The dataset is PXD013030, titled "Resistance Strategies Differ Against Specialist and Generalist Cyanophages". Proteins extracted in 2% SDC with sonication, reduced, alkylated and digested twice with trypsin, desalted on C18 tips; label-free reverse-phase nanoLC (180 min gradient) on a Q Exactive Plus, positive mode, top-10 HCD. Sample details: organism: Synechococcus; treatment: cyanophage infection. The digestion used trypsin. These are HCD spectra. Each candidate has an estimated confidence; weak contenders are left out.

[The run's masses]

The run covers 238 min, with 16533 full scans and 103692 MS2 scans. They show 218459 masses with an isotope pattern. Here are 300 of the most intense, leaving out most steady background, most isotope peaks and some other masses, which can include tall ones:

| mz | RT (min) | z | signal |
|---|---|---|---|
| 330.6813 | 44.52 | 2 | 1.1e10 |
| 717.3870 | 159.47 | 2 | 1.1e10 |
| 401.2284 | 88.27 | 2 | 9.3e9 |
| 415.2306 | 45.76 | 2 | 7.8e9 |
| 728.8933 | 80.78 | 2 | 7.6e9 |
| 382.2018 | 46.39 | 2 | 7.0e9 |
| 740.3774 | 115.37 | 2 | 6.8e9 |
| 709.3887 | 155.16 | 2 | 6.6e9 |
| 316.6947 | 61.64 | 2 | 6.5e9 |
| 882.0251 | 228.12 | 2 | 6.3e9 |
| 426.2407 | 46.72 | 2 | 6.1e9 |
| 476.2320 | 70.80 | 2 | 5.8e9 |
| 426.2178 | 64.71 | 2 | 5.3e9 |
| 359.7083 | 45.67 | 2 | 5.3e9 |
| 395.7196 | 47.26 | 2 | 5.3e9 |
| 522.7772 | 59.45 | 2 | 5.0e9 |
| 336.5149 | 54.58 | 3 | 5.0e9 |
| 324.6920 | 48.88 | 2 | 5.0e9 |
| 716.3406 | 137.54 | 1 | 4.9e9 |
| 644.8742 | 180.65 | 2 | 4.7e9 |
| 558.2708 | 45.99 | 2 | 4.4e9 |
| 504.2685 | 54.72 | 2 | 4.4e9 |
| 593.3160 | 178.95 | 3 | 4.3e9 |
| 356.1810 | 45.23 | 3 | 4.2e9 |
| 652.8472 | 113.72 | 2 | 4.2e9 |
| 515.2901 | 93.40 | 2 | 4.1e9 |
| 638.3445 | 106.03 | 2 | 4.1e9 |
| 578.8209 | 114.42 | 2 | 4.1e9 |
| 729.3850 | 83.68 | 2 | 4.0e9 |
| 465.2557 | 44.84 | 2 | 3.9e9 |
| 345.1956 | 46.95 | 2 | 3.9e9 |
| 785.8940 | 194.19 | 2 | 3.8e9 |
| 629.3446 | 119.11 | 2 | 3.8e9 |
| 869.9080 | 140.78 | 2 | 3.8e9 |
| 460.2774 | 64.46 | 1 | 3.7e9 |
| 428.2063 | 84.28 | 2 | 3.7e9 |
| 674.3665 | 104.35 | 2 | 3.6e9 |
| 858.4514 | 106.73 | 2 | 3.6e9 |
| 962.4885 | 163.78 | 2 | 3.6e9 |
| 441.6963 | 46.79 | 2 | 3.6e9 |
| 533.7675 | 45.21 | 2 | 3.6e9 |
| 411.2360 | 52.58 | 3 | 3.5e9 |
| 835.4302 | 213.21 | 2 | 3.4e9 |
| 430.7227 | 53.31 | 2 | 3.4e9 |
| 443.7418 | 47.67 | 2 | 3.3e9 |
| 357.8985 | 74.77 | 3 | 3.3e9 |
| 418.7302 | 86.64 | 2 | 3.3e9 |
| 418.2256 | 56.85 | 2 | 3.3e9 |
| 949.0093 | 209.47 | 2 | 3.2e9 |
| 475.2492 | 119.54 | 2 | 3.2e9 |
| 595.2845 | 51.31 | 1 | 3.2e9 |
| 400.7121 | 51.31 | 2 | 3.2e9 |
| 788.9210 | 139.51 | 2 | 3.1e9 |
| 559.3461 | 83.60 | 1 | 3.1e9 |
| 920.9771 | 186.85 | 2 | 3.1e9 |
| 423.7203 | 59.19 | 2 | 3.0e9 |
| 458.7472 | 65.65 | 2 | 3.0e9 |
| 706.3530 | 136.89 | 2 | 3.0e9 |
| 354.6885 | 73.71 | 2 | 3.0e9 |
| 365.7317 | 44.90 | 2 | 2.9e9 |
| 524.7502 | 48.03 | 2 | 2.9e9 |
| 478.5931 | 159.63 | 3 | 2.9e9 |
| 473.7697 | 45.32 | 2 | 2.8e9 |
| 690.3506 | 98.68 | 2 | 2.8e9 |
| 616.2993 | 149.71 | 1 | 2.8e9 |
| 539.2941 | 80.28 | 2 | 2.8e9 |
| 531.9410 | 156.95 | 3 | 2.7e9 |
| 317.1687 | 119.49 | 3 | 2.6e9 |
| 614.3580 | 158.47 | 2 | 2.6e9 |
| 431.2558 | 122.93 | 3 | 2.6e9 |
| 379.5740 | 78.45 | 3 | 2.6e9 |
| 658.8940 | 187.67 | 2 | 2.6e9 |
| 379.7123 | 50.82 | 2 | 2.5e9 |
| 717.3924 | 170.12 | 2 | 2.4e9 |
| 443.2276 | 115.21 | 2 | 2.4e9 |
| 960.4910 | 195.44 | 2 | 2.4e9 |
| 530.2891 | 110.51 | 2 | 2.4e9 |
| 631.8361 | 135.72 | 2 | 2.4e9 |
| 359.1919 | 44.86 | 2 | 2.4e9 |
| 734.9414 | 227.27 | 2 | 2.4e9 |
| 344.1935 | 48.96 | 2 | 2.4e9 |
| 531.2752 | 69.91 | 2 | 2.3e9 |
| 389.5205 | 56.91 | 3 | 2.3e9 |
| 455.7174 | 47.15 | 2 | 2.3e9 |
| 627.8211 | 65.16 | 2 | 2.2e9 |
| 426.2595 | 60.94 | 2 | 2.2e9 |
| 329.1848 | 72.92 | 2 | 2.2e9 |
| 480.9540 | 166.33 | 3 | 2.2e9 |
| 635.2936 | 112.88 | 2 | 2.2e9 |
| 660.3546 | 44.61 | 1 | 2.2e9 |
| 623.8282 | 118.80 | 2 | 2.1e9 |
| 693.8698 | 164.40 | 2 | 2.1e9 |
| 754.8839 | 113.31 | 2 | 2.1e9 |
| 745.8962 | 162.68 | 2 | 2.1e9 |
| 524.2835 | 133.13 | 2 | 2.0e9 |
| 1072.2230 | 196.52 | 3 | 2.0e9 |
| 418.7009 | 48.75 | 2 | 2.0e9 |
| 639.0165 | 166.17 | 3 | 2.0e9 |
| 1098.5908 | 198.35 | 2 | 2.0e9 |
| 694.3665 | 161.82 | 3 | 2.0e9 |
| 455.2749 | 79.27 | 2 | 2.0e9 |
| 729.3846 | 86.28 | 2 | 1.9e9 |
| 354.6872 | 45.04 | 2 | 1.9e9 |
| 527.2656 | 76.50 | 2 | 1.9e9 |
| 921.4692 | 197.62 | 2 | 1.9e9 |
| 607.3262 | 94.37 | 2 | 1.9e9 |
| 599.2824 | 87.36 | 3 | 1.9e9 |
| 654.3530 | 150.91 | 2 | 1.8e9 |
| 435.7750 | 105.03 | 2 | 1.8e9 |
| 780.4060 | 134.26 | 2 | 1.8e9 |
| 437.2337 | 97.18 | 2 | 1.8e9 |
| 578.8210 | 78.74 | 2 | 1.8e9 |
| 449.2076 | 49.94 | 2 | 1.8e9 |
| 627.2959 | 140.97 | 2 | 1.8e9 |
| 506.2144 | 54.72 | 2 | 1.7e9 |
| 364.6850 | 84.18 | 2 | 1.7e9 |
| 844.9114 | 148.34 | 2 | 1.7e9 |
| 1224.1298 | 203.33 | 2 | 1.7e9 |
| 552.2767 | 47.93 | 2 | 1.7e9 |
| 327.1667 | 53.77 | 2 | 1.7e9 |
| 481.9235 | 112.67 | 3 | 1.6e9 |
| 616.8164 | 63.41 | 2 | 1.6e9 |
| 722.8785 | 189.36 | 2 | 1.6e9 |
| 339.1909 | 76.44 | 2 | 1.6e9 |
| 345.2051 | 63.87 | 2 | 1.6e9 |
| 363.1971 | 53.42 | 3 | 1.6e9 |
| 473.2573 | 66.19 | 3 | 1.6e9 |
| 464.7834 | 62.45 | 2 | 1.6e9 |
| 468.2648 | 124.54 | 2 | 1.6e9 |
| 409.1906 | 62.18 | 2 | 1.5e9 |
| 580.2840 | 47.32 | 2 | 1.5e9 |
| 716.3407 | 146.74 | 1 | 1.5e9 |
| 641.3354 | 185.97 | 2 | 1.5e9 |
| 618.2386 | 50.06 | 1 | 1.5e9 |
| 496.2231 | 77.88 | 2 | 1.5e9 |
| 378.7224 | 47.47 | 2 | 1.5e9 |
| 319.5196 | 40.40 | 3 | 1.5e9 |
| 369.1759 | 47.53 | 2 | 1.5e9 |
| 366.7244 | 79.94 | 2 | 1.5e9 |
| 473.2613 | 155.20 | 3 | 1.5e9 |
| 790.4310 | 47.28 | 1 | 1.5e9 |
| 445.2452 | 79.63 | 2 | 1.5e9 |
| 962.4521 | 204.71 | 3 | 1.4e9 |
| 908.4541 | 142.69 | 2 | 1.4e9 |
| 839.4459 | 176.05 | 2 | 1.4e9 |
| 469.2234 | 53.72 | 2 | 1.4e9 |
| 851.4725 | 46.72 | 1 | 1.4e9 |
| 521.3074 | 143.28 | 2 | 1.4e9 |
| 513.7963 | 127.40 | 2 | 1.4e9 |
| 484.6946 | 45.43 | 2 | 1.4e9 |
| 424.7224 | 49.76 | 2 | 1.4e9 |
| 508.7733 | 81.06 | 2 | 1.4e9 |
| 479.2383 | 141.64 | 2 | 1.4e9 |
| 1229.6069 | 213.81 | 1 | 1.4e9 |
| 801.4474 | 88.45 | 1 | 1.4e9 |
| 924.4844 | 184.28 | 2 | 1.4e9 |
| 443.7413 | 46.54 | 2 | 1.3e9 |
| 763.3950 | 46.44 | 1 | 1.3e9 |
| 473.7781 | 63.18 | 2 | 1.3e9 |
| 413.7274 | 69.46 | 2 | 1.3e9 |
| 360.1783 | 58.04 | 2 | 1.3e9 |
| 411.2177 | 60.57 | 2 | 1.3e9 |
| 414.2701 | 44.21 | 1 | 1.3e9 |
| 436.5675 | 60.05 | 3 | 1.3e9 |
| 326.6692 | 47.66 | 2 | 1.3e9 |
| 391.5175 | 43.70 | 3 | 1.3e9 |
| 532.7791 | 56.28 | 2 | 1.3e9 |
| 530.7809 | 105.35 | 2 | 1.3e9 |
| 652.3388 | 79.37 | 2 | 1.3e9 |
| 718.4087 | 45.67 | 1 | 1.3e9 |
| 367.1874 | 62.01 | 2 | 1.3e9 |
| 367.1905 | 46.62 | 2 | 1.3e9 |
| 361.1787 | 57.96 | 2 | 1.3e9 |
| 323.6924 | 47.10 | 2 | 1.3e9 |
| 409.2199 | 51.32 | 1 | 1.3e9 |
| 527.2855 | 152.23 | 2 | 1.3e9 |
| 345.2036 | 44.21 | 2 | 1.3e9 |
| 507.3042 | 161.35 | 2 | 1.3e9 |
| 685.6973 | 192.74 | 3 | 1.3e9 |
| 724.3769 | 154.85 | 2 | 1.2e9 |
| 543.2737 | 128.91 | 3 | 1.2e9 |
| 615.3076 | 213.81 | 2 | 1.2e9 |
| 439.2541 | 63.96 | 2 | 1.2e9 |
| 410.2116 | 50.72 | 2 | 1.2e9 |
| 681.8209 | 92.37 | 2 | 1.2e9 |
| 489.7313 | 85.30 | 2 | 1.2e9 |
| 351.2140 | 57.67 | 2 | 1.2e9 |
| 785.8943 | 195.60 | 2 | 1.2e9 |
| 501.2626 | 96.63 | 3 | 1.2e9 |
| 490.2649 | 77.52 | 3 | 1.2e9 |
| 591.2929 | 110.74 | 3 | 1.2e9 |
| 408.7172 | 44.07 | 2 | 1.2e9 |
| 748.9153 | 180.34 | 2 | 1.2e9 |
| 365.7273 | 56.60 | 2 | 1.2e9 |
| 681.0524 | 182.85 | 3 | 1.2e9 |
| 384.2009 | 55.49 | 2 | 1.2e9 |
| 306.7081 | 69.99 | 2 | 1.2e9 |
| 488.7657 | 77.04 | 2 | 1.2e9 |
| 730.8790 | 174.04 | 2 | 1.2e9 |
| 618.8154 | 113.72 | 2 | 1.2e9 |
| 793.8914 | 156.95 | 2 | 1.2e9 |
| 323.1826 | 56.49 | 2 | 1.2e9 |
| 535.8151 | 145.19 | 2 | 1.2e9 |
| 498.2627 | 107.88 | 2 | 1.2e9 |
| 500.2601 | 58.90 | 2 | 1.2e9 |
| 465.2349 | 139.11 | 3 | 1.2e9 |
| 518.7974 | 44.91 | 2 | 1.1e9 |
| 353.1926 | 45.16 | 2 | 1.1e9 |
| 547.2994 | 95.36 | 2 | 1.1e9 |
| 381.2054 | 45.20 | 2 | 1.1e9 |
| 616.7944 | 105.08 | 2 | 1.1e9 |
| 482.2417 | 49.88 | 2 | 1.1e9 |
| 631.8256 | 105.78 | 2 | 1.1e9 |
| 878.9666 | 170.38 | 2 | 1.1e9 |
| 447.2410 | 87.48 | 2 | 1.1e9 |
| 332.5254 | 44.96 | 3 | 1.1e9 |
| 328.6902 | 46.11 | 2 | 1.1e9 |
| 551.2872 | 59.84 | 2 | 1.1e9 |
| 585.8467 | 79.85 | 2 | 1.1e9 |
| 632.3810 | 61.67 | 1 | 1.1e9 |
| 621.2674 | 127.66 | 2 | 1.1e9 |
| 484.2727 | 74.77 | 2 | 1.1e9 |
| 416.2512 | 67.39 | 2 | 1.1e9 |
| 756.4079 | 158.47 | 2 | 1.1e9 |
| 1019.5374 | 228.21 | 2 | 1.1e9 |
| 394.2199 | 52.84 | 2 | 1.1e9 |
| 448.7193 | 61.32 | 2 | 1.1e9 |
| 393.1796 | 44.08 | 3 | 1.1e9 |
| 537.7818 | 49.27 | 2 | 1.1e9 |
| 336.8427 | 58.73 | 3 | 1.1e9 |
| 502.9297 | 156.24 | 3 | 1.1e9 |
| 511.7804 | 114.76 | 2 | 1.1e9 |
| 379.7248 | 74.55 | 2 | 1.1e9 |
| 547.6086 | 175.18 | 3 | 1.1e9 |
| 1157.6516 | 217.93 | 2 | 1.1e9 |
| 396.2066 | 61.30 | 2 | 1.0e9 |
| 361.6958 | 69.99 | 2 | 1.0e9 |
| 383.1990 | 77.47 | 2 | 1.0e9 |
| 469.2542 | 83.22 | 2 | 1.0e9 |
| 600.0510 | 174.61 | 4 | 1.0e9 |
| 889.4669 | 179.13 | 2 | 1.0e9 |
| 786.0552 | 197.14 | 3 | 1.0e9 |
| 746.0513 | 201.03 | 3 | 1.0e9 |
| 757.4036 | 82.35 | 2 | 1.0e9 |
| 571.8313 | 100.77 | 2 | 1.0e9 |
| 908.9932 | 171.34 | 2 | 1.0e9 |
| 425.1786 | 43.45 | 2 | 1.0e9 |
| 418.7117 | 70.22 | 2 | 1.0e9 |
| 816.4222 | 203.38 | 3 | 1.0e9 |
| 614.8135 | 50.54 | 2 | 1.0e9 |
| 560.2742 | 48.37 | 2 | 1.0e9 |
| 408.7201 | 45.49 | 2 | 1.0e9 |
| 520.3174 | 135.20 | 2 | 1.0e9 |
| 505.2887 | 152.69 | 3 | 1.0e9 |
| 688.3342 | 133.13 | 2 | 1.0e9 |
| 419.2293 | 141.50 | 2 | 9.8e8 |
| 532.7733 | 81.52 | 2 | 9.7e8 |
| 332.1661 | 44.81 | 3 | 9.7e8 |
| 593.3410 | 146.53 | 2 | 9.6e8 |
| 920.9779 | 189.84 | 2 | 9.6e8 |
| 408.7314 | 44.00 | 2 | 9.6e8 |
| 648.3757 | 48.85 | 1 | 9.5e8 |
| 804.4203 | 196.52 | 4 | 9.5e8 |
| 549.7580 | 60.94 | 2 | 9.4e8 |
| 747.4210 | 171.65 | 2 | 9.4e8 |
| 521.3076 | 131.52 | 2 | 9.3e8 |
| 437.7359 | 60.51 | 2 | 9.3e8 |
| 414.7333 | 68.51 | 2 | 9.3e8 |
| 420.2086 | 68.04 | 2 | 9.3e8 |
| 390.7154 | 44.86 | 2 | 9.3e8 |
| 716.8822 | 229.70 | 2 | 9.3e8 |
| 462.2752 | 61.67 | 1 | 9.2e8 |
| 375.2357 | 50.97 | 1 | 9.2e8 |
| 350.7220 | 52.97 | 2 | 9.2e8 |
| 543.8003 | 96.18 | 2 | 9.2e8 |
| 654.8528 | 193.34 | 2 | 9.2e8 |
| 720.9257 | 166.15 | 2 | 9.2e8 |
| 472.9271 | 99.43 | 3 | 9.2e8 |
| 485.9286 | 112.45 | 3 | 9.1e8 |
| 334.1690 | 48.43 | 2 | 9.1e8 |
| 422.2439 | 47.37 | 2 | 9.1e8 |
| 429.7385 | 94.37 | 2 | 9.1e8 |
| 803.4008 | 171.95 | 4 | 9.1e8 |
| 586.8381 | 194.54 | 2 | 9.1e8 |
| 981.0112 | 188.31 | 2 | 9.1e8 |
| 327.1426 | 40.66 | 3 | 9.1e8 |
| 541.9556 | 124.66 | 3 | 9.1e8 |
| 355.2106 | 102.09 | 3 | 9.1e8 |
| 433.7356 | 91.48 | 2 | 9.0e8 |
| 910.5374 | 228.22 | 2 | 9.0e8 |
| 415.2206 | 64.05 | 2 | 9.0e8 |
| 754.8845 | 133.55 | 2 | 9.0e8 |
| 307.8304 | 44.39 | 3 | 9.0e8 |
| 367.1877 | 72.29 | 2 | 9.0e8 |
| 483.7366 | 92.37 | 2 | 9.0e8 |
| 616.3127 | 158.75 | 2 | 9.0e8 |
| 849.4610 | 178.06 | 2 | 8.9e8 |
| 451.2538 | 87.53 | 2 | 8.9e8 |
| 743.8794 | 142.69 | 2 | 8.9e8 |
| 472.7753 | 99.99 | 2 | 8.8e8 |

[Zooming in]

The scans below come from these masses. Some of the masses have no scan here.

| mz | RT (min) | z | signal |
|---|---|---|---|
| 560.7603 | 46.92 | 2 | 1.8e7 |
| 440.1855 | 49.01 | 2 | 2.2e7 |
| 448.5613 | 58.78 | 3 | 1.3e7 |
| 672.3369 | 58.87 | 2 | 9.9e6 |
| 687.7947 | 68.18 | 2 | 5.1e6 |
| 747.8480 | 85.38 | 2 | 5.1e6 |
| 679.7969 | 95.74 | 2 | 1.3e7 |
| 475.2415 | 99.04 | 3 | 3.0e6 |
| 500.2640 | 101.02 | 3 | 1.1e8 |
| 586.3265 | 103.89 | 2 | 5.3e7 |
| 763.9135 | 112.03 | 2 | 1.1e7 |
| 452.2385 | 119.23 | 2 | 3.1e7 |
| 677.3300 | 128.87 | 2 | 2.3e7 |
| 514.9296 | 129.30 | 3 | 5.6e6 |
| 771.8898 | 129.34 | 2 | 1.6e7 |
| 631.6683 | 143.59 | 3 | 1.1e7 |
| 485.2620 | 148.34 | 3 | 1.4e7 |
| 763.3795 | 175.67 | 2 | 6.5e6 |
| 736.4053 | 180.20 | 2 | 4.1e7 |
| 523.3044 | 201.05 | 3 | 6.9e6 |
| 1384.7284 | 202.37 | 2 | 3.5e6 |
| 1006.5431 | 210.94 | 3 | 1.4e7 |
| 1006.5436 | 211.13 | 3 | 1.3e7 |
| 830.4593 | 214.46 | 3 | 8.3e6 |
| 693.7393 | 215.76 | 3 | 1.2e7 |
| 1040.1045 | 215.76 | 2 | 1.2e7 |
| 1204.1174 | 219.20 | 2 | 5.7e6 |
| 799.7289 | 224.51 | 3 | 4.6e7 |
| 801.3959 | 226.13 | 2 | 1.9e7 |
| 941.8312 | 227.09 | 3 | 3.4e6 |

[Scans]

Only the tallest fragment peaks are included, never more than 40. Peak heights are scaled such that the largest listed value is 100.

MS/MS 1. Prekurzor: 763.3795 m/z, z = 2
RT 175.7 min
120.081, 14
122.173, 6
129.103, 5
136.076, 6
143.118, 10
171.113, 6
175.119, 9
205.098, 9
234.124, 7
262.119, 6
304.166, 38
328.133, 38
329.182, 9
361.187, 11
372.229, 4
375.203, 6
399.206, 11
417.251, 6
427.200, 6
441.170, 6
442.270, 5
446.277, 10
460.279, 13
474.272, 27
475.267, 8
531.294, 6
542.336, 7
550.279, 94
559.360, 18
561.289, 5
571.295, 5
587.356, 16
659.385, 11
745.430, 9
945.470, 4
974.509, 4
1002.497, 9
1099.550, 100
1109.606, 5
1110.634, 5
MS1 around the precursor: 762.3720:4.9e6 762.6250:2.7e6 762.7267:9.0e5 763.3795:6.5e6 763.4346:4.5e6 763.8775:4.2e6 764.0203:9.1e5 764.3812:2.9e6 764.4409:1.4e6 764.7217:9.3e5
Assigned peaks:
m/z 175.119: y1 +R
m/z 475.267: y4 +SNV
m/z 659.385: y6 +AL
m/z 945.470: y9 +GND
m/z 1002.497: y10 +G
m/z 1099.550: y11 +P
m/z 550.279: y11++
m/z 328.133: b3 +C[+39.9949]IA
m/z 427.200: b4 +V
m/z 399.206: a4
m/z 143.118: internal-AV-CO
m/z 171.113: internal-AV
m/z 441.170: internal-PGGND
What it could be:
#1 C[+39.9949]IAVPGGNDALSNVR: 70%

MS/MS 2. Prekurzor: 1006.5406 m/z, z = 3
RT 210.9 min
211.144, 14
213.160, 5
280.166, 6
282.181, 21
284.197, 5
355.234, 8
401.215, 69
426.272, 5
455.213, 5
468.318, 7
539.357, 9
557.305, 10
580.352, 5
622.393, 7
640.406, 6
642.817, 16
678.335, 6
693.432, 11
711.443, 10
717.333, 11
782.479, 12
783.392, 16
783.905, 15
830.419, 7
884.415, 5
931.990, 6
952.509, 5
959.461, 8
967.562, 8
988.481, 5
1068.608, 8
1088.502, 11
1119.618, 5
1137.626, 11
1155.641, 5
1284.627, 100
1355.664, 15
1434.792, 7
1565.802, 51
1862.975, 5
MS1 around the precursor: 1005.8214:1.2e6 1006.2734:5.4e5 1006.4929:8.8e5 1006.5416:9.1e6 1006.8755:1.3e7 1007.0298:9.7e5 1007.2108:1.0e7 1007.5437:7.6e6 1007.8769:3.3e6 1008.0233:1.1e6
Assigned peaks:
m/z 401.215: y3 +PER
m/z 557.305: y5 +GV
m/z 717.333: y6 +C[+57.0215]
m/z 830.419: y7 +L
m/z 959.461: y8 +E
m/z 1088.502: y9 +E
m/z 1284.627: y11 +PV
m/z 642.817: y11++
m/z 1355.664: y12 +A
m/z 678.335: y12++
m/z 1565.802: y14 +PL
m/z 1862.975: y17 +PSL
m/z 931.990: y17++
m/z 213.160: b2 +LV
m/z 284.197: b3 +A
m/z 355.234: b4 +A
m/z 468.318: b5 +L
m/z 539.357: b6 +A
m/z 640.406: b7 +T
m/z 711.443: b8 +A
m/z 782.479: b9 +A
m/z 967.562: b11 +GQ
m/z 1068.608: b12 +T
m/z 1155.641: b13 +S
m/z 622.393: b7-H2O
m/z 693.432: b8-H2O
m/z 1137.626: b13-H2O
m/z 1434.792: b16-H2O
m/z 211.144: internal-LP
m/z 282.181: internal-PLA
m/z 455.213: internal-PVEE
What it could be:
#1 LVAALATAAGQTSPSLPLAPVEELC[+57.0215]GVPER: 99%

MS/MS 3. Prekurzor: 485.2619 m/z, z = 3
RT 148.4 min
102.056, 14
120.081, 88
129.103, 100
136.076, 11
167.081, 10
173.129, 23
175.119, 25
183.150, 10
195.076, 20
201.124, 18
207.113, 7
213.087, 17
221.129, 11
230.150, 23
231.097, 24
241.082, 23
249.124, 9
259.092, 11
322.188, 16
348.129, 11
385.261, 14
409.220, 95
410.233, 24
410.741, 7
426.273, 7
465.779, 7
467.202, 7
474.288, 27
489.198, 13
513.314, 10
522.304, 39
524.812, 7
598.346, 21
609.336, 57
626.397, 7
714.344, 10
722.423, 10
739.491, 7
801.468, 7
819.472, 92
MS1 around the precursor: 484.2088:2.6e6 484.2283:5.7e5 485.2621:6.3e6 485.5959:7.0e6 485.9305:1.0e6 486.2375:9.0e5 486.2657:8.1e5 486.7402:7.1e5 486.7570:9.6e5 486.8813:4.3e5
Assigned peaks:
m/z 175.119: y1 +R
m/z 322.188: y2 +F
m/z 409.220: y3 +S
m/z 522.304: y4 +L
m/z 609.336: y5 +S
m/z 722.423: y6 +L
m/z 819.472: y7 +P
m/z 474.288: y8++ +K
m/z 524.812: y9++ +T
m/z 598.346: y10++ +F
m/z 259.092: b2 +EE
m/z 801.468: y7-H2O
m/z 465.779: y8-NH3++
m/z 241.082: b2-H2O
m/z 489.198: b4-H2O
m/z 714.344: b6-H2O
m/z 102.056: a1
m/z 231.097: a2
m/z 173.129: internal-LS-CO
m/z 201.124: internal-LS
m/z 221.129: internal-FT-CO
m/z 230.150: internal-TK
m/z 249.124: internal-FT
m/z 426.273: internal-KPLS
m/z 120.081: F immonium
What it could be:
#1 EEFTKPLSLSFR: 99%

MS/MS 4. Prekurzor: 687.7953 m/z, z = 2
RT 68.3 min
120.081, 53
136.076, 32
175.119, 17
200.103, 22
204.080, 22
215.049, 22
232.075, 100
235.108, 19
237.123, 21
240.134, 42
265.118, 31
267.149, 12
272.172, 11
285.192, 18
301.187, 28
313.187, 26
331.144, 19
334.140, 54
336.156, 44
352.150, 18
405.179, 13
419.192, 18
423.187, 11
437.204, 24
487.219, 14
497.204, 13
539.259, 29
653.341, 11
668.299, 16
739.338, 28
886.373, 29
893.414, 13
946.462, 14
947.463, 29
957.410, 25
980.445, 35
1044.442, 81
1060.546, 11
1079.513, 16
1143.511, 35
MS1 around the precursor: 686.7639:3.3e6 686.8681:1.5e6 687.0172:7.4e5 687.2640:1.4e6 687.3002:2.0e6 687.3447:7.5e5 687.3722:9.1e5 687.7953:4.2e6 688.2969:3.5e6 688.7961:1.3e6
Assigned peaks:
m/z 175.119: y1 +R
m/z 539.259: y4 +SYN
m/z 668.299: y5 +E
m/z 739.338: y6 +A
m/z 886.373: y7 +M[+15.9949]
m/z 957.410: y8 +A
m/z 1044.442: y9 +S
m/z 1143.511: y10 +V
m/z 232.075: b2 +AC[+57.0215]
m/z 331.144: b3 +V
m/z 893.414: y8-CH4SO
m/z 980.445: y9-CH4SO
m/z 1079.513: y10-CH4SO
m/z 204.080: a2
m/z 405.179: internal-VSAM[+15.9949]
m/z 136.076: Y immonium
What it could be:
#1 AC[+57.0215]VSAM[+15.9949]AESYNR: 99%

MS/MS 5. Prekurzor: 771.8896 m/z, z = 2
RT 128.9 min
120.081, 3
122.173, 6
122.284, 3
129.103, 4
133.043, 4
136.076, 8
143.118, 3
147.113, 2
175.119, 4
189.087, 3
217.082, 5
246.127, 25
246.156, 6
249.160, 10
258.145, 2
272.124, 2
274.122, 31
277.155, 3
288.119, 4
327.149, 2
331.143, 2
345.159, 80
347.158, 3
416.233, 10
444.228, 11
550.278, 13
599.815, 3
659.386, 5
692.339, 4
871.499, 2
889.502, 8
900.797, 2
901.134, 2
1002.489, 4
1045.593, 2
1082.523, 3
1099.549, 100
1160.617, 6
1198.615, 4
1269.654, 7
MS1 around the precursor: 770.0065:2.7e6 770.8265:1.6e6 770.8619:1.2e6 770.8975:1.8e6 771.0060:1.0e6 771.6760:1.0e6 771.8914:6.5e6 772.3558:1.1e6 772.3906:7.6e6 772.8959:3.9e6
Assigned peaks:
m/z 175.119: y1 +R
m/z 659.386: y6
m/z 1002.489: y10
m/z 1099.549: y11 +P
m/z 550.278: y11++
m/z 1198.615: y12 +V
m/z 599.815: y12++
m/z 1269.654: y13 +A
m/z 274.122: b2 +C[+57.0215]I
m/z 345.159: b3 +A
m/z 444.228: b4 +V
m/z 1082.523: y11-NH3
m/z 327.149: b3-H2O
m/z 133.043: a1
m/z 246.127: a2
m/z 416.233: a4
What it could be:
#1 C[+57.0215]IAVPGGNDALSNVR: 90%

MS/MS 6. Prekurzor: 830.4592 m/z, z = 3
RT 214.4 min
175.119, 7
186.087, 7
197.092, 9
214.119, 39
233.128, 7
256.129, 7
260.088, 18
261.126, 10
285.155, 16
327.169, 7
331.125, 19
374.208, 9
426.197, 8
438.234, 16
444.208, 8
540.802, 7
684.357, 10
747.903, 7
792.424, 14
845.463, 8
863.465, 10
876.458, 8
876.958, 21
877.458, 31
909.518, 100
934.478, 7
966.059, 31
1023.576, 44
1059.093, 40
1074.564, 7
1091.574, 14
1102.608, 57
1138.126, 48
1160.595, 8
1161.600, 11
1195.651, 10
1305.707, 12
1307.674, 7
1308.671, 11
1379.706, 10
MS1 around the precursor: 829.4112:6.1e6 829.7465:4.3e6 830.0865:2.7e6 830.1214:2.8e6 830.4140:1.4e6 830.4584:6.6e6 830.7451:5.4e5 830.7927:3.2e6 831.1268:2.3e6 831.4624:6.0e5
Assigned peaks:
m/z 175.119: y1 +R
m/z 540.802: y9++
m/z 747.903: y13++
m/z 909.518: y16++ +PLL
m/z 966.059: y17++ +L
m/z 1023.576: y18++ +D
m/z 1059.093: y19++ +A
m/z 1102.608: y20++ +S
m/z 1138.126: y21++ +A
m/z 214.119: b2 +VN
m/z 285.155: b3 +A
m/z 197.092: b2-NH3
m/z 426.197: b5-NH3
m/z 863.465: b9-H2O
m/z 186.087: internal-NA
What it could be:
#1 VNASADLPLLLSVDRPAVFTYAR as its M+1 isotope: 90%

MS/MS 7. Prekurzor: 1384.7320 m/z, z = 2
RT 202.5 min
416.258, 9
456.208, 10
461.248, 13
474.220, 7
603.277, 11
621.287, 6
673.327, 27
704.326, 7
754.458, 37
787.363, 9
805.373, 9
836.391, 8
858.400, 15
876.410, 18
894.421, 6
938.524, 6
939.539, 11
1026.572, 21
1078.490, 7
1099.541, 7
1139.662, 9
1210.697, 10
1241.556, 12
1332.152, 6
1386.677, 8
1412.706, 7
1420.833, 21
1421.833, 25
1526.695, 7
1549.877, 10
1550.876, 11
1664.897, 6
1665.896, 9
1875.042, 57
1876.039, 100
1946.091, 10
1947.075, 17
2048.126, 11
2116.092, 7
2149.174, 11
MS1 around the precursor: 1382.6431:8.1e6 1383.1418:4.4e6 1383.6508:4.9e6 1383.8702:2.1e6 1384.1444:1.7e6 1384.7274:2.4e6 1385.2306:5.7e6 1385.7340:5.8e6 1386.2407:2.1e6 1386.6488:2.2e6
Assigned peaks:
m/z 416.258: y3 +QIR
m/z 754.458: y6 +PQL
m/z 939.539: y8 +GQ
m/z 1026.572: y9 +S
m/z 1139.662: y10 +L
m/z 1210.697: y11 +A
m/z 1420.833: y13 +PI
m/z 1549.877: y14 +E
m/z 1664.897: y15 +D
m/z 1875.042: y17 +PL
m/z 1946.091: y18 +A
m/z 474.220: b5
m/z 621.287: b6 +F
m/z 894.421: b9 +TTA
m/z 456.208: b5-H2O
m/z 603.277: b6-H2O
m/z 704.326: b7-H2O
m/z 805.373: b8-H2O
m/z 876.410: b9-H2O
m/z 1421.833: y13 M+1
m/z 1550.876: y14 M+1
m/z 1665.896: y15 M+1
m/z 1876.039: y17 M+1
What it could be:
#1 SDVATFTTAPLDEPIALSGQPQLQIR: 99%

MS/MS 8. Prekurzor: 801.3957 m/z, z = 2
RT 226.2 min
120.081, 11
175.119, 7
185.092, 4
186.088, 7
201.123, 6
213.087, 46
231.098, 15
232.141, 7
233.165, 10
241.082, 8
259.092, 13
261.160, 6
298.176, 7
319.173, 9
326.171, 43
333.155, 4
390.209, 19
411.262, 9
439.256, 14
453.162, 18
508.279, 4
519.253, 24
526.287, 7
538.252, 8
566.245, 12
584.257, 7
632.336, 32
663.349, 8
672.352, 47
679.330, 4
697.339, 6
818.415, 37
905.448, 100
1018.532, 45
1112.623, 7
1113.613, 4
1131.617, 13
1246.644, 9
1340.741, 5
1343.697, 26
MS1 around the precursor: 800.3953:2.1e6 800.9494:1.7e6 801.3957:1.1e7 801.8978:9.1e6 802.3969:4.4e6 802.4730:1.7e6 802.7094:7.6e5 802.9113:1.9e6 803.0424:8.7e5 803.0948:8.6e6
Assigned peaks:
m/z 175.119: y1 +R
m/z 232.141: y2 +G
m/z 319.173: y3 +S
m/z 390.209: y4 +A
m/z 519.253: y5 +E
m/z 632.336: y6 +L
m/z 818.415: y7 +W
m/z 905.448: y8 +S
m/z 1018.532: y9 +L
m/z 1131.617: y10 +L
m/z 1246.644: y11 +D
m/z 1343.697: y12 +P
m/z 672.352: y12++
m/z 259.092: b2 +EE
m/z 584.257: b5 +PDL
m/z 697.339: b6 +L
m/z 1113.613: y10-H2O
m/z 663.349: y12-H2O++
m/z 241.082: b2-H2O
m/z 453.162: b4-H2O
m/z 566.245: b5-H2O
m/z 679.330: b6-H2O
m/z 231.098: a2
m/z 185.092: internal-PD-CO
m/z 201.123: internal-LS
m/z 213.087: internal-PD
m/z 326.171: internal-PDL
m/z 439.256: internal-PDLL
m/z 526.287: internal-PDLLS
What it could be:
#1 EEPDLLSWLEASGR: 99%

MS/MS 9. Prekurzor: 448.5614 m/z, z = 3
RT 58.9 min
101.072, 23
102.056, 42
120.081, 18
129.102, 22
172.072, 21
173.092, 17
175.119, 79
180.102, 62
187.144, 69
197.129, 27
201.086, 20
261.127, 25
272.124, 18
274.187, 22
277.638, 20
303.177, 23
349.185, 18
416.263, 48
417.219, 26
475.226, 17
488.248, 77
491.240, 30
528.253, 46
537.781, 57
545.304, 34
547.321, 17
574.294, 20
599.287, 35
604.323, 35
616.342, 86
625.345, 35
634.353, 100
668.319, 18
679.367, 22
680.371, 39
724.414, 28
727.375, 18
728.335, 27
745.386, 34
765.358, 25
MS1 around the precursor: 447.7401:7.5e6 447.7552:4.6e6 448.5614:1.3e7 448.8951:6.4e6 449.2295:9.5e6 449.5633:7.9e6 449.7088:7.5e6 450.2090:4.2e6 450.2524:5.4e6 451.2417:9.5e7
Assigned peaks:
m/z 175.119: y1 +R
m/z 303.177: y2 +Q
m/z 416.263: y3 +L
m/z 545.304: y4 +E
m/z 616.342: y5 +A
m/z 745.386: y6 +E
m/z 528.253: b4
m/z 599.287: b5 +A
m/z 728.335: b6 +E
m/z 727.375: y6-H2O
m/z 272.124: internal-AEA
m/z 101.072: Q immonium
m/z 102.056: E immonium
What it could be:
#1 DRQQAEAELQR: 99%

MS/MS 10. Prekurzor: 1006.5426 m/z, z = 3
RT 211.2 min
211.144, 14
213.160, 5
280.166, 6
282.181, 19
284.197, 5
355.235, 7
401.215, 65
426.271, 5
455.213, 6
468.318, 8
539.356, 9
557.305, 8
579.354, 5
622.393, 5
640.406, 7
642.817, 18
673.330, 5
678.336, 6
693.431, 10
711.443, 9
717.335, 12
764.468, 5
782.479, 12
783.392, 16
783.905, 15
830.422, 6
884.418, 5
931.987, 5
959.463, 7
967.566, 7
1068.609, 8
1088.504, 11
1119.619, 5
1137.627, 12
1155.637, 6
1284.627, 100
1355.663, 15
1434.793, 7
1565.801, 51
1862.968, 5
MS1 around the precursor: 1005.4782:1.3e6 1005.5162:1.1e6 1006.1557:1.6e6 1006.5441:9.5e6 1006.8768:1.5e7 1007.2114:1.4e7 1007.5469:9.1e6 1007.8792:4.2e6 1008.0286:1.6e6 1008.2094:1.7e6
The same precursor as scan 2 and at about the same time. The peaks in common include that scan's y9, y11, y11++, y12, y12++, y14, y17 and y17++.
Assigned peaks:
m/z 401.215: y3 +PER
m/z 557.305: y5 +GV
m/z 717.335: y6 +C[+57.0215]
m/z 830.422: y7 +L
m/z 959.463: y8 +E
m/z 1088.504: y9 +E
m/z 1284.627: y11 +PV
m/z 642.817: y11++
m/z 1355.663: y12 +A
m/z 678.336: y12++
m/z 1565.801: y14 +PL
m/z 1862.968: y17 +PSL
m/z 931.987: y17++
m/z 213.160: b2 +LV
m/z 284.197: b3 +A
m/z 355.235: b4 +A
m/z 468.318: b5 +L
m/z 539.356: b6 +A
m/z 640.406: b7 +T
m/z 711.443: b8 +A
m/z 782.479: b9 +A
m/z 967.566: b11 +GQ
m/z 1068.609: b12 +T
m/z 1155.637: b13 +S
m/z 622.393: b7-H2O
m/z 693.431: b8-H2O
m/z 764.468: b9-H2O
m/z 1137.627: b13-H2O
m/z 1434.793: b16-H2O
m/z 211.144: internal-LP
m/z 282.181: internal-PLA
m/z 455.213: internal-PVEE
m/z 579.354: internal-PSLPLA
What it could be:
#1 LVAALATAAGQTSPSLPLAPVEELC[+57.0215]GVPER: 99%

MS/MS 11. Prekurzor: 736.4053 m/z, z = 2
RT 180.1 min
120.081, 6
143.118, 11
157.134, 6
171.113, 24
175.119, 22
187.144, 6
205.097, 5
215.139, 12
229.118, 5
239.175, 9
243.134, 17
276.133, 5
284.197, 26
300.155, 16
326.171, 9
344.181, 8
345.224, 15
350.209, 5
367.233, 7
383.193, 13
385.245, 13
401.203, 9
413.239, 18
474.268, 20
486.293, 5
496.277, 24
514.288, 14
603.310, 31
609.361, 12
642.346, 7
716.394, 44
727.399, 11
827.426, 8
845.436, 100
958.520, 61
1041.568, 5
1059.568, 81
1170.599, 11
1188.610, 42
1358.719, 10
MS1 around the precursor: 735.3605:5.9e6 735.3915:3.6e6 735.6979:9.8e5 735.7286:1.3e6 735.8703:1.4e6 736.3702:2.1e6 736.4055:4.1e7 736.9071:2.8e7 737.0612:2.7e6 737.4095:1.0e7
Assigned peaks:
m/z 175.119: y1 +R
m/z 345.224: y3 +GL
m/z 474.268: y4 +E
m/z 603.310: y5 +E
m/z 716.394: y6 +L
m/z 845.436: y7 +E
m/z 958.520: y8 +I
m/z 1059.568: y9 +T
m/z 1188.610: y10 +E
m/z 1358.719: y12 +GL
m/z 171.113: b2 +LG
m/z 284.197: b3 +L
m/z 413.239: b4 +E
m/z 514.288: b5 +T
m/z 827.426: y7-H2O
m/z 1170.599: y10-H2O
m/z 642.346: y11-H2O++
m/z 496.277: b5-H2O
m/z 609.361: b6-H2O
m/z 143.118: a2
m/z 385.245: a4
m/z 486.293: a5
m/z 727.399: precursor-H2O++
m/z 187.144: internal-TI-CO
m/z 215.139: internal-TI
m/z 243.134: internal-LE
m/z 300.155: internal-GLE
m/z 326.171: internal-LET-H2O
m/z 344.181: internal-LET
m/z 401.203: internal-GLET
What it could be:
#1 LGLETIELEEGLR: 99%

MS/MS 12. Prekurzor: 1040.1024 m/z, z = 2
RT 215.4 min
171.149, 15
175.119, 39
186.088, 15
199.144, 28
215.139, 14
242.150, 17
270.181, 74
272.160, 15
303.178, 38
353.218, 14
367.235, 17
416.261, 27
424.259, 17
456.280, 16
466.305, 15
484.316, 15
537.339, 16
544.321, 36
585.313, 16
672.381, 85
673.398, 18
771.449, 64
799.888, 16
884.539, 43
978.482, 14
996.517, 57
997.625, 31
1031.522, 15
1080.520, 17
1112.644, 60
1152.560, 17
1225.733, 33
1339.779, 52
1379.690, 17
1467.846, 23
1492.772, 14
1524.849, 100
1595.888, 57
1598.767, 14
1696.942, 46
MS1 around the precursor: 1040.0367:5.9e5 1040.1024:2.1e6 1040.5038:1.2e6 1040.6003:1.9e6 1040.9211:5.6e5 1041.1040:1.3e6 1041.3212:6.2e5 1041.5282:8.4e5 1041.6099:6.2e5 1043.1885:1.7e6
Assigned peaks:
m/z 175.119: y1 +R
m/z 303.178: y2 +Q
m/z 416.261: y3 +I
m/z 544.321: y4 +Q
m/z 672.381: y5 +Q
m/z 771.449: y6 +V
m/z 884.539: y7 +L
m/z 997.625: y8 +L
m/z 1112.644: y9 +D
m/z 1225.733: y10 +L
m/z 1339.779: y11 +N
m/z 1467.846: y12 +Q
m/z 1524.849: y13 +G
m/z 1595.888: y14 +A
m/z 1696.942: y15 +T
m/z 199.144: b2 +VV
m/z 270.181: b3 +A
m/z 484.316: b5 +LT
m/z 466.305: b5-H2O
m/z 537.339: b6-H2O
m/z 171.149: a2
m/z 186.088: internal-GQ
m/z 215.139: internal-LT
m/z 242.150: internal-QI
What it could be:
#1 VVALTAGQNLDLLVQQIQR: 99%

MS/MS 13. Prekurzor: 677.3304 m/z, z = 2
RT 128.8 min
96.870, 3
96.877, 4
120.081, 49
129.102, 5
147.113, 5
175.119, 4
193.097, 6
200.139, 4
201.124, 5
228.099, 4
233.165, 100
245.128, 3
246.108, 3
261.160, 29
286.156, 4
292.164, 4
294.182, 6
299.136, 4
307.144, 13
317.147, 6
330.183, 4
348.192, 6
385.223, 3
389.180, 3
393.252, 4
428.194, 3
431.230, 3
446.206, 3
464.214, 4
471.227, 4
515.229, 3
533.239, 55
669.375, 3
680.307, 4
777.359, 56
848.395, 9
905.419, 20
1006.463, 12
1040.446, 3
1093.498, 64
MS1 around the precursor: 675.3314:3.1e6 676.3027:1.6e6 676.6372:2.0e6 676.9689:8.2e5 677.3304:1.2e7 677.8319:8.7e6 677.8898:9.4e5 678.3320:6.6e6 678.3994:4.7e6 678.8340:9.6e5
Assigned peaks:
m/z 147.113: y1 +K
m/z 307.144: y2 +C[+57.0215]
m/z 533.239: y4 +PE
m/z 680.307: y5 +F
m/z 777.359: y6 +P
m/z 389.180: y6++
m/z 848.395: y7 +A
m/z 905.419: y8 +G
m/z 1006.463: y9 +T
m/z 1093.498: y10 +S
m/z 261.160: b2 +FI
m/z 348.192: b3 +S
m/z 129.102: y1-H2O
m/z 515.229: y4-H2O
m/z 330.183: b3-H2O
m/z 431.230: b4-H2O
m/z 233.165: a2
m/z 201.124: internal-IS
m/z 228.099: internal-STG-H2O
m/z 245.128: internal-PF
m/z 246.108: internal-STG
m/z 317.147: internal-STGA
m/z 471.227: internal-PFPE
m/z 120.081: F immonium
What it could be:
#1 FISTGAPFPEC[+57.0215]K: 99%

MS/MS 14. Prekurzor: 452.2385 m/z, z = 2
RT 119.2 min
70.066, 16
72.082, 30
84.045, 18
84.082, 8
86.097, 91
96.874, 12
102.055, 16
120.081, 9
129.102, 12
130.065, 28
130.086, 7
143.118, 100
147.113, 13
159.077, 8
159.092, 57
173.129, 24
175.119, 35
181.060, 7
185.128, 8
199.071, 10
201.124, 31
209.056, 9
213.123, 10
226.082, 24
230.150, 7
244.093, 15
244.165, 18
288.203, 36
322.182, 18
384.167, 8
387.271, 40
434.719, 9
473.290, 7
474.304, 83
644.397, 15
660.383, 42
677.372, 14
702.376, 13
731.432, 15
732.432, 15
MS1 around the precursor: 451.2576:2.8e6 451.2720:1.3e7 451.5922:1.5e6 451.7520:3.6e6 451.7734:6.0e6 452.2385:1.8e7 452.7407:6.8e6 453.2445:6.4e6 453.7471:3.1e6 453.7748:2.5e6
Assigned peaks:
m/z 175.119: y1 +R
m/z 288.203: y2 +L
m/z 387.271: y3 +V
m/z 474.304: y4 +S
m/z 660.383: y5 +W
m/z 244.093: b2 +EN
m/z 322.182: y5-NH3++
m/z 226.082: b2-H2O
m/z 102.055: a1
m/z 72.082: V immonium
m/z 84.045: E-H2O immonium
m/z 86.097: L/I immonium
m/z 159.092: W immonium
What it could be:
#1 ENWSVLR: 99%

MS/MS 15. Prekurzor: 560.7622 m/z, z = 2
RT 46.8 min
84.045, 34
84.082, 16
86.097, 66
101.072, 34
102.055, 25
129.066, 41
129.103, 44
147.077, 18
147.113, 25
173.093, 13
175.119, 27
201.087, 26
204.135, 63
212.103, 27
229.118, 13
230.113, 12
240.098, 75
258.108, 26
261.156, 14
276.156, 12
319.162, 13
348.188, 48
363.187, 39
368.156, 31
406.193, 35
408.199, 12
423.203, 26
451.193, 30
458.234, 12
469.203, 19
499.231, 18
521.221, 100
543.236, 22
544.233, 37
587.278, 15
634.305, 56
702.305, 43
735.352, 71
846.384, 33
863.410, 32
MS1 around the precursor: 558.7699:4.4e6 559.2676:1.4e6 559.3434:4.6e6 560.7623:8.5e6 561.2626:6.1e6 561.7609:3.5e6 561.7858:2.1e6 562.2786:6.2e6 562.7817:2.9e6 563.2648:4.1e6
Assigned peaks:
m/z 147.113: y1 +K
m/z 204.135: y2 +G
m/z 319.162: y3 +D
m/z 406.193: y4 +S
m/z 521.221: y5 +D
m/z 634.305: y6 +I
m/z 735.352: y7 +T
m/z 863.410: y8 +Q
m/z 258.108: b2 +EQ
m/z 129.103: y1-H2O
m/z 846.384: y8-NH3
m/z 423.203: y8-H2O++
m/z 240.098: b2-H2O
m/z 368.156: b3-H2O
m/z 469.203: b4-H2O
m/z 102.055: a1
m/z 230.113: a2
m/z 229.118: internal-ID
m/z 84.045: E-H2O immonium
m/z 84.082: K-NH3 immonium
m/z 86.097: L/I immonium
m/z 101.072: Q immonium
What it could be:
#1 EQQTIDSDGK: 99%

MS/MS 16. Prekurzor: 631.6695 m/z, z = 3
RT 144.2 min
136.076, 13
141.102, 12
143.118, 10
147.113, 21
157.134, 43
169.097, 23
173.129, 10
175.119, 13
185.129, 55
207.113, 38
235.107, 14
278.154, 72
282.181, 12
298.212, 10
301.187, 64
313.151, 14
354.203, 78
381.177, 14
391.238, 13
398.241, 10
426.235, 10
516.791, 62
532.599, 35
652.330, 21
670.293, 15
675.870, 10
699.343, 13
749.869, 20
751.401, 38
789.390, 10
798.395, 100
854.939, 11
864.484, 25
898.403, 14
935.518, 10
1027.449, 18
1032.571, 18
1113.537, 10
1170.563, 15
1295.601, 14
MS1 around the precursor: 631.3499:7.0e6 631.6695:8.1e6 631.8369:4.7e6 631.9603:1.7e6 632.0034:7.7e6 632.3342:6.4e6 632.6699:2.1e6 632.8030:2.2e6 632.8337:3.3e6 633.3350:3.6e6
Assigned peaks:
m/z 301.187: y2 +PK[+57.0215]
m/z 1113.537: y9
m/z 1170.563: y10 +G
m/z 699.343: y12++ +NI
m/z 749.869: y13++ +T
m/z 798.395: y14++ +P
m/z 532.599: y14+++
m/z 854.939: y15++ +I
m/z 185.129: b2 +AL
m/z 298.212: b3 +I
m/z 789.390: y14-H2O++
m/z 157.134: a2
m/z 313.151: internal-PTN
m/z 426.235: internal-IPTN
What it could be:
#1 ALIPTNIGPHDFQSTPK[+57.0215]: 20%
#2 ALIPTNIGPH[+57.0215]DFQSTPK: 10%
The peaks do not settle the modification site.

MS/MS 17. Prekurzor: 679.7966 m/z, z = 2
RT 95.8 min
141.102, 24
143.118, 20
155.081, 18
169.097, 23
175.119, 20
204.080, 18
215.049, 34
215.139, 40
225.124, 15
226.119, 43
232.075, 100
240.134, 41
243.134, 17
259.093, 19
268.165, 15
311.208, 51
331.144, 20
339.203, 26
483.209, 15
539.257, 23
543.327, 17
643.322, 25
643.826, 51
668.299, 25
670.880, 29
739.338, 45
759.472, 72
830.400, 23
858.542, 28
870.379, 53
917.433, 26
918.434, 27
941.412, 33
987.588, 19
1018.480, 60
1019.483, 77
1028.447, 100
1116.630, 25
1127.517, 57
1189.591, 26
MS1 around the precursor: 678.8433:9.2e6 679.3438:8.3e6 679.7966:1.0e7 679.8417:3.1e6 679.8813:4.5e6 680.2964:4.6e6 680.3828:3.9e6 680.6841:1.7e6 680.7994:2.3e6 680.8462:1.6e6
Compared with scan 4, the neutral mass is about 16.00 Da lighter. Recurring here: that scan's b2, b3, y1, y4, y5 and y6. Moved by the same mass: scan 4's y7 to 870.379, y8 to 941.412, y9 to 1028.447, y10 to 1127.517.
Assigned peaks:
m/z 175.119: y1 +R
m/z 539.257: y4 +SYN
m/z 668.299: y5 +E
m/z 739.338: y6 +A
m/z 870.379: y7 +M
m/z 941.412: y8 +A
m/z 1028.447: y9 +S
m/z 1127.517: y10 +V
m/z 232.075: b2 +AC[+57.0215]
m/z 331.144: b3 +V
m/z 204.080: a2
What it could be:
#1 AC[+57.0215]VSAMAESYNR: 99%

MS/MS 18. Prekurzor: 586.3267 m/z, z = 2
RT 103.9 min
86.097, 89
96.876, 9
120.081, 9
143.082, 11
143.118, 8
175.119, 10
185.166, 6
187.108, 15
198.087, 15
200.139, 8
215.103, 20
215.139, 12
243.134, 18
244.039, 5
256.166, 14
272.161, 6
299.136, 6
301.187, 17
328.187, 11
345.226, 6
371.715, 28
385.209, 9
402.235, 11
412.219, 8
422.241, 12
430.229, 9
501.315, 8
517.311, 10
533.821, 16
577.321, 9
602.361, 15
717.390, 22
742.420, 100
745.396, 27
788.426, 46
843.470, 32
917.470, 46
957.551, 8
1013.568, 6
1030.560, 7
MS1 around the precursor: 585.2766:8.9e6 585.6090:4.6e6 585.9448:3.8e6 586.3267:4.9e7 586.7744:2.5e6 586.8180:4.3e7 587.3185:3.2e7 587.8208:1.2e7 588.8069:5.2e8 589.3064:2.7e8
Assigned peaks:
m/z 175.119: y1 +R
m/z 517.311: y5
m/z 742.420: y7 +PQ
m/z 371.715: y7++
m/z 843.470: y8 +T
m/z 422.241: y8++
m/z 1013.568: y10 +GL
m/z 430.229: b5
m/z 198.087: b3-H2O
m/z 412.219: b5-H2O
m/z 402.235: a5
m/z 577.321: precursor-H2O++
m/z 215.139: internal-LT
m/z 272.161: internal-TGL
m/z 86.097: L/I immonium
What it could be:
#1 GTGLTPQTLAGR: 90%

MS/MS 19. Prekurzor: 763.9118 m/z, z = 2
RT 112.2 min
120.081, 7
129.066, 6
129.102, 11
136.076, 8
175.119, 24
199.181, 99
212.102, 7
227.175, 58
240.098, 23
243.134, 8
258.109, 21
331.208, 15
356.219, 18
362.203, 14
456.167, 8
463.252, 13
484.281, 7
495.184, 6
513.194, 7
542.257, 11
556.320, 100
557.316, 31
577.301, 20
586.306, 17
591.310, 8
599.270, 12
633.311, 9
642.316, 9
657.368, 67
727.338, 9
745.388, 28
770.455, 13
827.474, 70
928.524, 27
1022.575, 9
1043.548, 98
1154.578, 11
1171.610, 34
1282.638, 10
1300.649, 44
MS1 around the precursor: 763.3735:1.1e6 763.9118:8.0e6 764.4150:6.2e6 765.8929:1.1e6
Assigned peaks:
m/z 175.119: y1 +R
m/z 331.208: y3 +GV
m/z 556.320: y5 +PQ
m/z 657.368: y6 +T
m/z 770.455: y7 +L
m/z 827.474: y8 +G
m/z 928.524: y9 +T
m/z 1043.548: y10 +N[+0.9840]
m/z 1171.610: y11 +Q
m/z 586.306: y11++
m/z 1300.649: y12 +E
m/z 227.175: b2 +LI
m/z 356.219: b3 +E
m/z 484.281: b4 +Q
m/z 1154.578: y11-NH3
m/z 577.301: y11-H2O++
m/z 1282.638: y12-H2O
m/z 642.316: y12-NH3++
m/z 199.181: a2
m/z 240.098: internal-EQ-H2O
m/z 243.134: internal-IE
m/z 258.109: internal-EQ
What it could be:
#1 LIEQN[+0.9840]TGLTPQGVR: 99%

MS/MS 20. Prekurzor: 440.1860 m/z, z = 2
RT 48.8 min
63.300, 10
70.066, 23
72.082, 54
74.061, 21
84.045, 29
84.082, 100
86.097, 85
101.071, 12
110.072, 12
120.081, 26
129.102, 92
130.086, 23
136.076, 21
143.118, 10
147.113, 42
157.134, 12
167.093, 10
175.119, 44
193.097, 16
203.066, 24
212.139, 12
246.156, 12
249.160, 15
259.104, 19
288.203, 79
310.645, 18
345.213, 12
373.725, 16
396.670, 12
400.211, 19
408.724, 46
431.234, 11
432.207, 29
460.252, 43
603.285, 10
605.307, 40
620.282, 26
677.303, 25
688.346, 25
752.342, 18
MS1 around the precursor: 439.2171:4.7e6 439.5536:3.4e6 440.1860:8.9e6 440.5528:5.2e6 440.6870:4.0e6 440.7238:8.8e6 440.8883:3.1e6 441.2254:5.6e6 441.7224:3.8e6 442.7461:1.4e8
Assigned peaks:
m/z 175.119: y1 +R
m/z 288.203: y2 +L
m/z 460.252: y4 +GD
m/z 620.282: y5 +C[+57.0215]
m/z 310.645: y5++
m/z 677.303: y6 +G
m/z 396.670: y7++ +N[+0.9840]
m/z 203.066: b2 +SN[+0.9840]
m/z 86.097: L/I immonium
What it could be:
#1 SN[+0.9840]GC[+57.0215]GDLR: 98%

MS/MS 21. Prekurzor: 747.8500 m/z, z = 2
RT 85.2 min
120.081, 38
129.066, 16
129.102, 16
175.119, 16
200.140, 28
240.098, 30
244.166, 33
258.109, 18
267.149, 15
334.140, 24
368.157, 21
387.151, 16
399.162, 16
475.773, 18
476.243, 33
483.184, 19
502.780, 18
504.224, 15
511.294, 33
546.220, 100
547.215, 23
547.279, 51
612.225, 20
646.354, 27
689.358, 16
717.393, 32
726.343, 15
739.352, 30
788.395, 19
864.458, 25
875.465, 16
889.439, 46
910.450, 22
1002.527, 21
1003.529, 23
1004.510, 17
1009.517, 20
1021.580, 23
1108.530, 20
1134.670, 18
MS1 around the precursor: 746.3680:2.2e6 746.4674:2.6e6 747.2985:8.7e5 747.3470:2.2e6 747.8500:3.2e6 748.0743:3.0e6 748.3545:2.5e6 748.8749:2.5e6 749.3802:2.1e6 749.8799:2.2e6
Assigned peaks: none made
What it could be: no reliable match

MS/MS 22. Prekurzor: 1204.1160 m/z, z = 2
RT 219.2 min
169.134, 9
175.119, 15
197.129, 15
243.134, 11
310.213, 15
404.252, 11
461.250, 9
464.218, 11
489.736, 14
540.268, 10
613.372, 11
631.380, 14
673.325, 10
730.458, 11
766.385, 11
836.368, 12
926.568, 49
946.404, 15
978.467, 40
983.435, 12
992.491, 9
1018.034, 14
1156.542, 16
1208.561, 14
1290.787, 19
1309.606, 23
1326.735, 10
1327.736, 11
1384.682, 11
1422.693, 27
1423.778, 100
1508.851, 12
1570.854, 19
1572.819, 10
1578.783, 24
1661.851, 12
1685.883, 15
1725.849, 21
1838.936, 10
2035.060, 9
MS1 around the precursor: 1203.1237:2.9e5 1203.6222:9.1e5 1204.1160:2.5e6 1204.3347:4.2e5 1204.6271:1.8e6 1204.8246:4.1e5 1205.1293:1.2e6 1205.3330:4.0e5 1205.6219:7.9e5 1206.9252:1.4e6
Assigned peaks:
m/z 175.119: y1 +R
m/z 992.491: y8
m/z 1208.561: y10 +TD
m/z 1309.606: y11 +T
m/z 1422.693: y12 +L
m/z 1578.783: y14 +GV
m/z 1725.849: y15 +F
m/z 1838.936: y16 +I
m/z 2035.060: y18 +PV
m/z 1018.034: y18++
m/z 1661.851: y15-CH4SO
m/z 310.213: internal-PVI
m/z 613.372: internal-PVIFGV
What it could be:
#1 ESGVPVIFGVLTTDTM[+15.9949]QQALER: 90%
Looks chimeric with: ELLDSYDFPGDDIPVVQVSGLK/2 at m/z 1203.61, with b2 243.134, y4 404.252, y6 631.380, b7 836.368, y9 926.568, b8 983.435, y13 1326.735, y14 1423.778, y15 1570.854, y16 1685.883

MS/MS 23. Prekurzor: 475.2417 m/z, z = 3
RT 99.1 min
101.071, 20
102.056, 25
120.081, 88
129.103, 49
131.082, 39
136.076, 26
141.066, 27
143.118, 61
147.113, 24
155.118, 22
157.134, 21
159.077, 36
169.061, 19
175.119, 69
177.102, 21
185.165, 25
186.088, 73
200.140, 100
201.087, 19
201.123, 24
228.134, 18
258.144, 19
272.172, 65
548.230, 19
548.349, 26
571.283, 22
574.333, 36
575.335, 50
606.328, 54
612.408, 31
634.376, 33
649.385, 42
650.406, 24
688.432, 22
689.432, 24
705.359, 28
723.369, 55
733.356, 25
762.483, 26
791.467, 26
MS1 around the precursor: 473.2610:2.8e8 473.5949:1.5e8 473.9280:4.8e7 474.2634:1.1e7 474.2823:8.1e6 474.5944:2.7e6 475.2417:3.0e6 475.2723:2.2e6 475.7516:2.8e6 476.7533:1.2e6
Assigned peaks:
m/z 147.113: y1 +K
m/z 705.359: y6
m/z 258.144: b2 +KE
m/z 571.283: b7
m/z 129.103: y1-H2O
m/z 101.071: Q immonium
m/z 102.056: E immonium
m/z 120.081: F immonium
What it could be:
#1 KEAGGAGFQDAMLK as its M+1 isotope: 70%

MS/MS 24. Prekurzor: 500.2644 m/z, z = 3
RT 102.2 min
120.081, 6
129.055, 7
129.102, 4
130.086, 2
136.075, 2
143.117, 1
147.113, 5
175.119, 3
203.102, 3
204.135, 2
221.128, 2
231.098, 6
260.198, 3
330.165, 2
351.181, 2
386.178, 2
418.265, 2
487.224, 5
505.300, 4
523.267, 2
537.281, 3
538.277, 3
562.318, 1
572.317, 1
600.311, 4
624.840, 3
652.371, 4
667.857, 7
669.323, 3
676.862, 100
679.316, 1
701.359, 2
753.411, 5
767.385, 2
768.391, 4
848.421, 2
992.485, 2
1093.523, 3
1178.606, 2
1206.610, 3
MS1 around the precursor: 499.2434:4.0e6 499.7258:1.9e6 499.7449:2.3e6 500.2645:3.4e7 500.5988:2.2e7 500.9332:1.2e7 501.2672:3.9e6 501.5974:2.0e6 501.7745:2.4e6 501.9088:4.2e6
Assigned peaks: none made
What it could be: no peptide assigned

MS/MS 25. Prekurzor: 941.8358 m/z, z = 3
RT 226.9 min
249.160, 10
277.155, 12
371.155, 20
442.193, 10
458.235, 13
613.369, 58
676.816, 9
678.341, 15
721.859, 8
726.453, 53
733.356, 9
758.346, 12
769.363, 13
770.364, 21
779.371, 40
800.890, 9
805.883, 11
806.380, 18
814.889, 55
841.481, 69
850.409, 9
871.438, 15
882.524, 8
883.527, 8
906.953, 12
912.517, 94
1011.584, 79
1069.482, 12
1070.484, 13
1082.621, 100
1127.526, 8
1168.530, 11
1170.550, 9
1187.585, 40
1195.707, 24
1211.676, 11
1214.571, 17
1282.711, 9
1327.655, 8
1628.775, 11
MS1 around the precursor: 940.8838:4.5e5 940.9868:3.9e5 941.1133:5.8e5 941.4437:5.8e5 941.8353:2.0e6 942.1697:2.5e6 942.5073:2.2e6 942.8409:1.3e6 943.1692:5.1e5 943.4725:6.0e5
Assigned peaks:
m/z 613.369: y5
m/z 726.453: y6 +L
m/z 841.481: y7 +D
m/z 912.517: y8 +A
m/z 1011.584: y9 +V
m/z 1082.621: y10 +A
m/z 1195.707: y11 +I
m/z 277.155: b2 +YL
m/z 1187.585: b10
m/z 678.341: b12++ +PA
m/z 721.859: b13++ +S
m/z 779.371: b14++ +D
m/z 1628.775: b15 +A
m/z 814.889: b15++
m/z 871.438: b16++ +I
m/z 906.953: b17++ +A
m/z 1170.550: b10-NH3
m/z 770.364: b14-H2O++
m/z 805.883: b15-H2O++
m/z 806.380: b15-NH3++
m/z 249.160: a2
m/z 371.155: internal-PASD
m/z 442.193: internal-PASDA
What it could be:
#1 YLLGNLHDFNPASDAIAVADLPLLDR: 90%

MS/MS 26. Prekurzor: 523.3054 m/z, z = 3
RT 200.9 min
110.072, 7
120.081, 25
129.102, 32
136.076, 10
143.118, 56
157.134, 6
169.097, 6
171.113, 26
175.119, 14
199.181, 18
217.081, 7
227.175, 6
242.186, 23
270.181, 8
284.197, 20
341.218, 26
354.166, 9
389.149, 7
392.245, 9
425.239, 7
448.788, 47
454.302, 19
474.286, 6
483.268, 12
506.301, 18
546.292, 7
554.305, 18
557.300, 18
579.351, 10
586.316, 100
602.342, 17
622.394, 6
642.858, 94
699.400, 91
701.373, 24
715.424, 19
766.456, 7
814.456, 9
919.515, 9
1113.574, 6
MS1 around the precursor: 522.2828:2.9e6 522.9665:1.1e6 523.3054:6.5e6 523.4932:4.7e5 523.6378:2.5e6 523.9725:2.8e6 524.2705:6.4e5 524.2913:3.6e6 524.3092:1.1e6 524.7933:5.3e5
Assigned peaks:
m/z 175.119: y1 +R
m/z 392.245: y6++
m/z 448.788: y7++ +L
m/z 506.301: y8++ +D
m/z 586.316: y9++ +C[+57.0215]
m/z 642.858: y10++ +L
m/z 699.400: y11++ +L
m/z 171.113: b2 +GI
m/z 284.197: b3 +L
m/z 766.456: y6-NH3
m/z 143.118: a2
m/z 199.181: internal-IL-CO
m/z 227.175: internal-IL
m/z 389.149: internal-LC[+57.0215]D
What it could be:
#1 GILLC[+57.0215]DLPEILRR: 99%

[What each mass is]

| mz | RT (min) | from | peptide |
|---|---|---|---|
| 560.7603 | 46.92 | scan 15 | EQQTIDSDGK |
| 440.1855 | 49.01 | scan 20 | SN[+0.9840]GC[+57.0215]GDLR |
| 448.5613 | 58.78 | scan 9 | DRQQAEAELQR |
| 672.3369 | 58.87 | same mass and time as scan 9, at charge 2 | DRQQAEAELQR |
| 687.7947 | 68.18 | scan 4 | AC[+57.0215]VSAM[+15.9949]AESYNR |
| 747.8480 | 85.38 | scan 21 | unknown |
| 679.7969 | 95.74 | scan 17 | AC[+57.0215]VSAMAESYNR |
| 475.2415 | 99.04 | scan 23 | KEAGGAGFQDAMLK as its M+1 isotope (uncertain) |
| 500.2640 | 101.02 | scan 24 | unknown |
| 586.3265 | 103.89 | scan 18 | GTGLTPQTLAGR |
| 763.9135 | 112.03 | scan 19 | LIEQN[+0.9840]TGLTPQGVR |
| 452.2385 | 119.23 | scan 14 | ENWSVLR |
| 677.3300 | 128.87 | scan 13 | FISTGAPFPEC[+57.0215]K |
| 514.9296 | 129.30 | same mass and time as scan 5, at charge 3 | C[+57.0215]IAVPGGNDALSNVR |
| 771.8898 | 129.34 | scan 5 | C[+57.0215]IAVPGGNDALSNVR |
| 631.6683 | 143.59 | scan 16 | ALIPTNIGPHDFQSTPK[+57.0215] (only a guess) |
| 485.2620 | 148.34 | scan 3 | EEFTKPLSLSFR |
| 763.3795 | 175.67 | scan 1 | C[+39.9949]IAVPGGNDALSNVR (uncertain) |
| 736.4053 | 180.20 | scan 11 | LGLETIELEEGLR |
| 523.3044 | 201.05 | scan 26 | GILLC[+57.0215]DLPEILRR |
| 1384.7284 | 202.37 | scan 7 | SDVATFTTAPLDEPIALSGQPQLQIR |
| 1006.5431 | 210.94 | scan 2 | LVAALATAAGQTSPSLPLAPVEELC[+57.0215]GVPER |
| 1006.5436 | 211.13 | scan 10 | LVAALATAAGQTSPSLPLAPVEELC[+57.0215]GVPER |
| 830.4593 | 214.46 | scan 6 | VNASADLPLLLSVDRPAVFTYAR as its M+1 isotope |
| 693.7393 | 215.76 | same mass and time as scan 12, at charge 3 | VVALTAGQNLDLLVQQIQR |
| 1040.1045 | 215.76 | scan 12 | VVALTAGQNLDLLVQQIQR |
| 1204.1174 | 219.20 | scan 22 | ESGVPVIFGVLTTDTM[+15.9949]QQALER |
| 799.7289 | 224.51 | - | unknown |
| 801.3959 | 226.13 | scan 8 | EEPDLLSWLEASGR |
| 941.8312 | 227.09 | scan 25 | YLLGNLHDFNPASDAIAVADLPLLDR |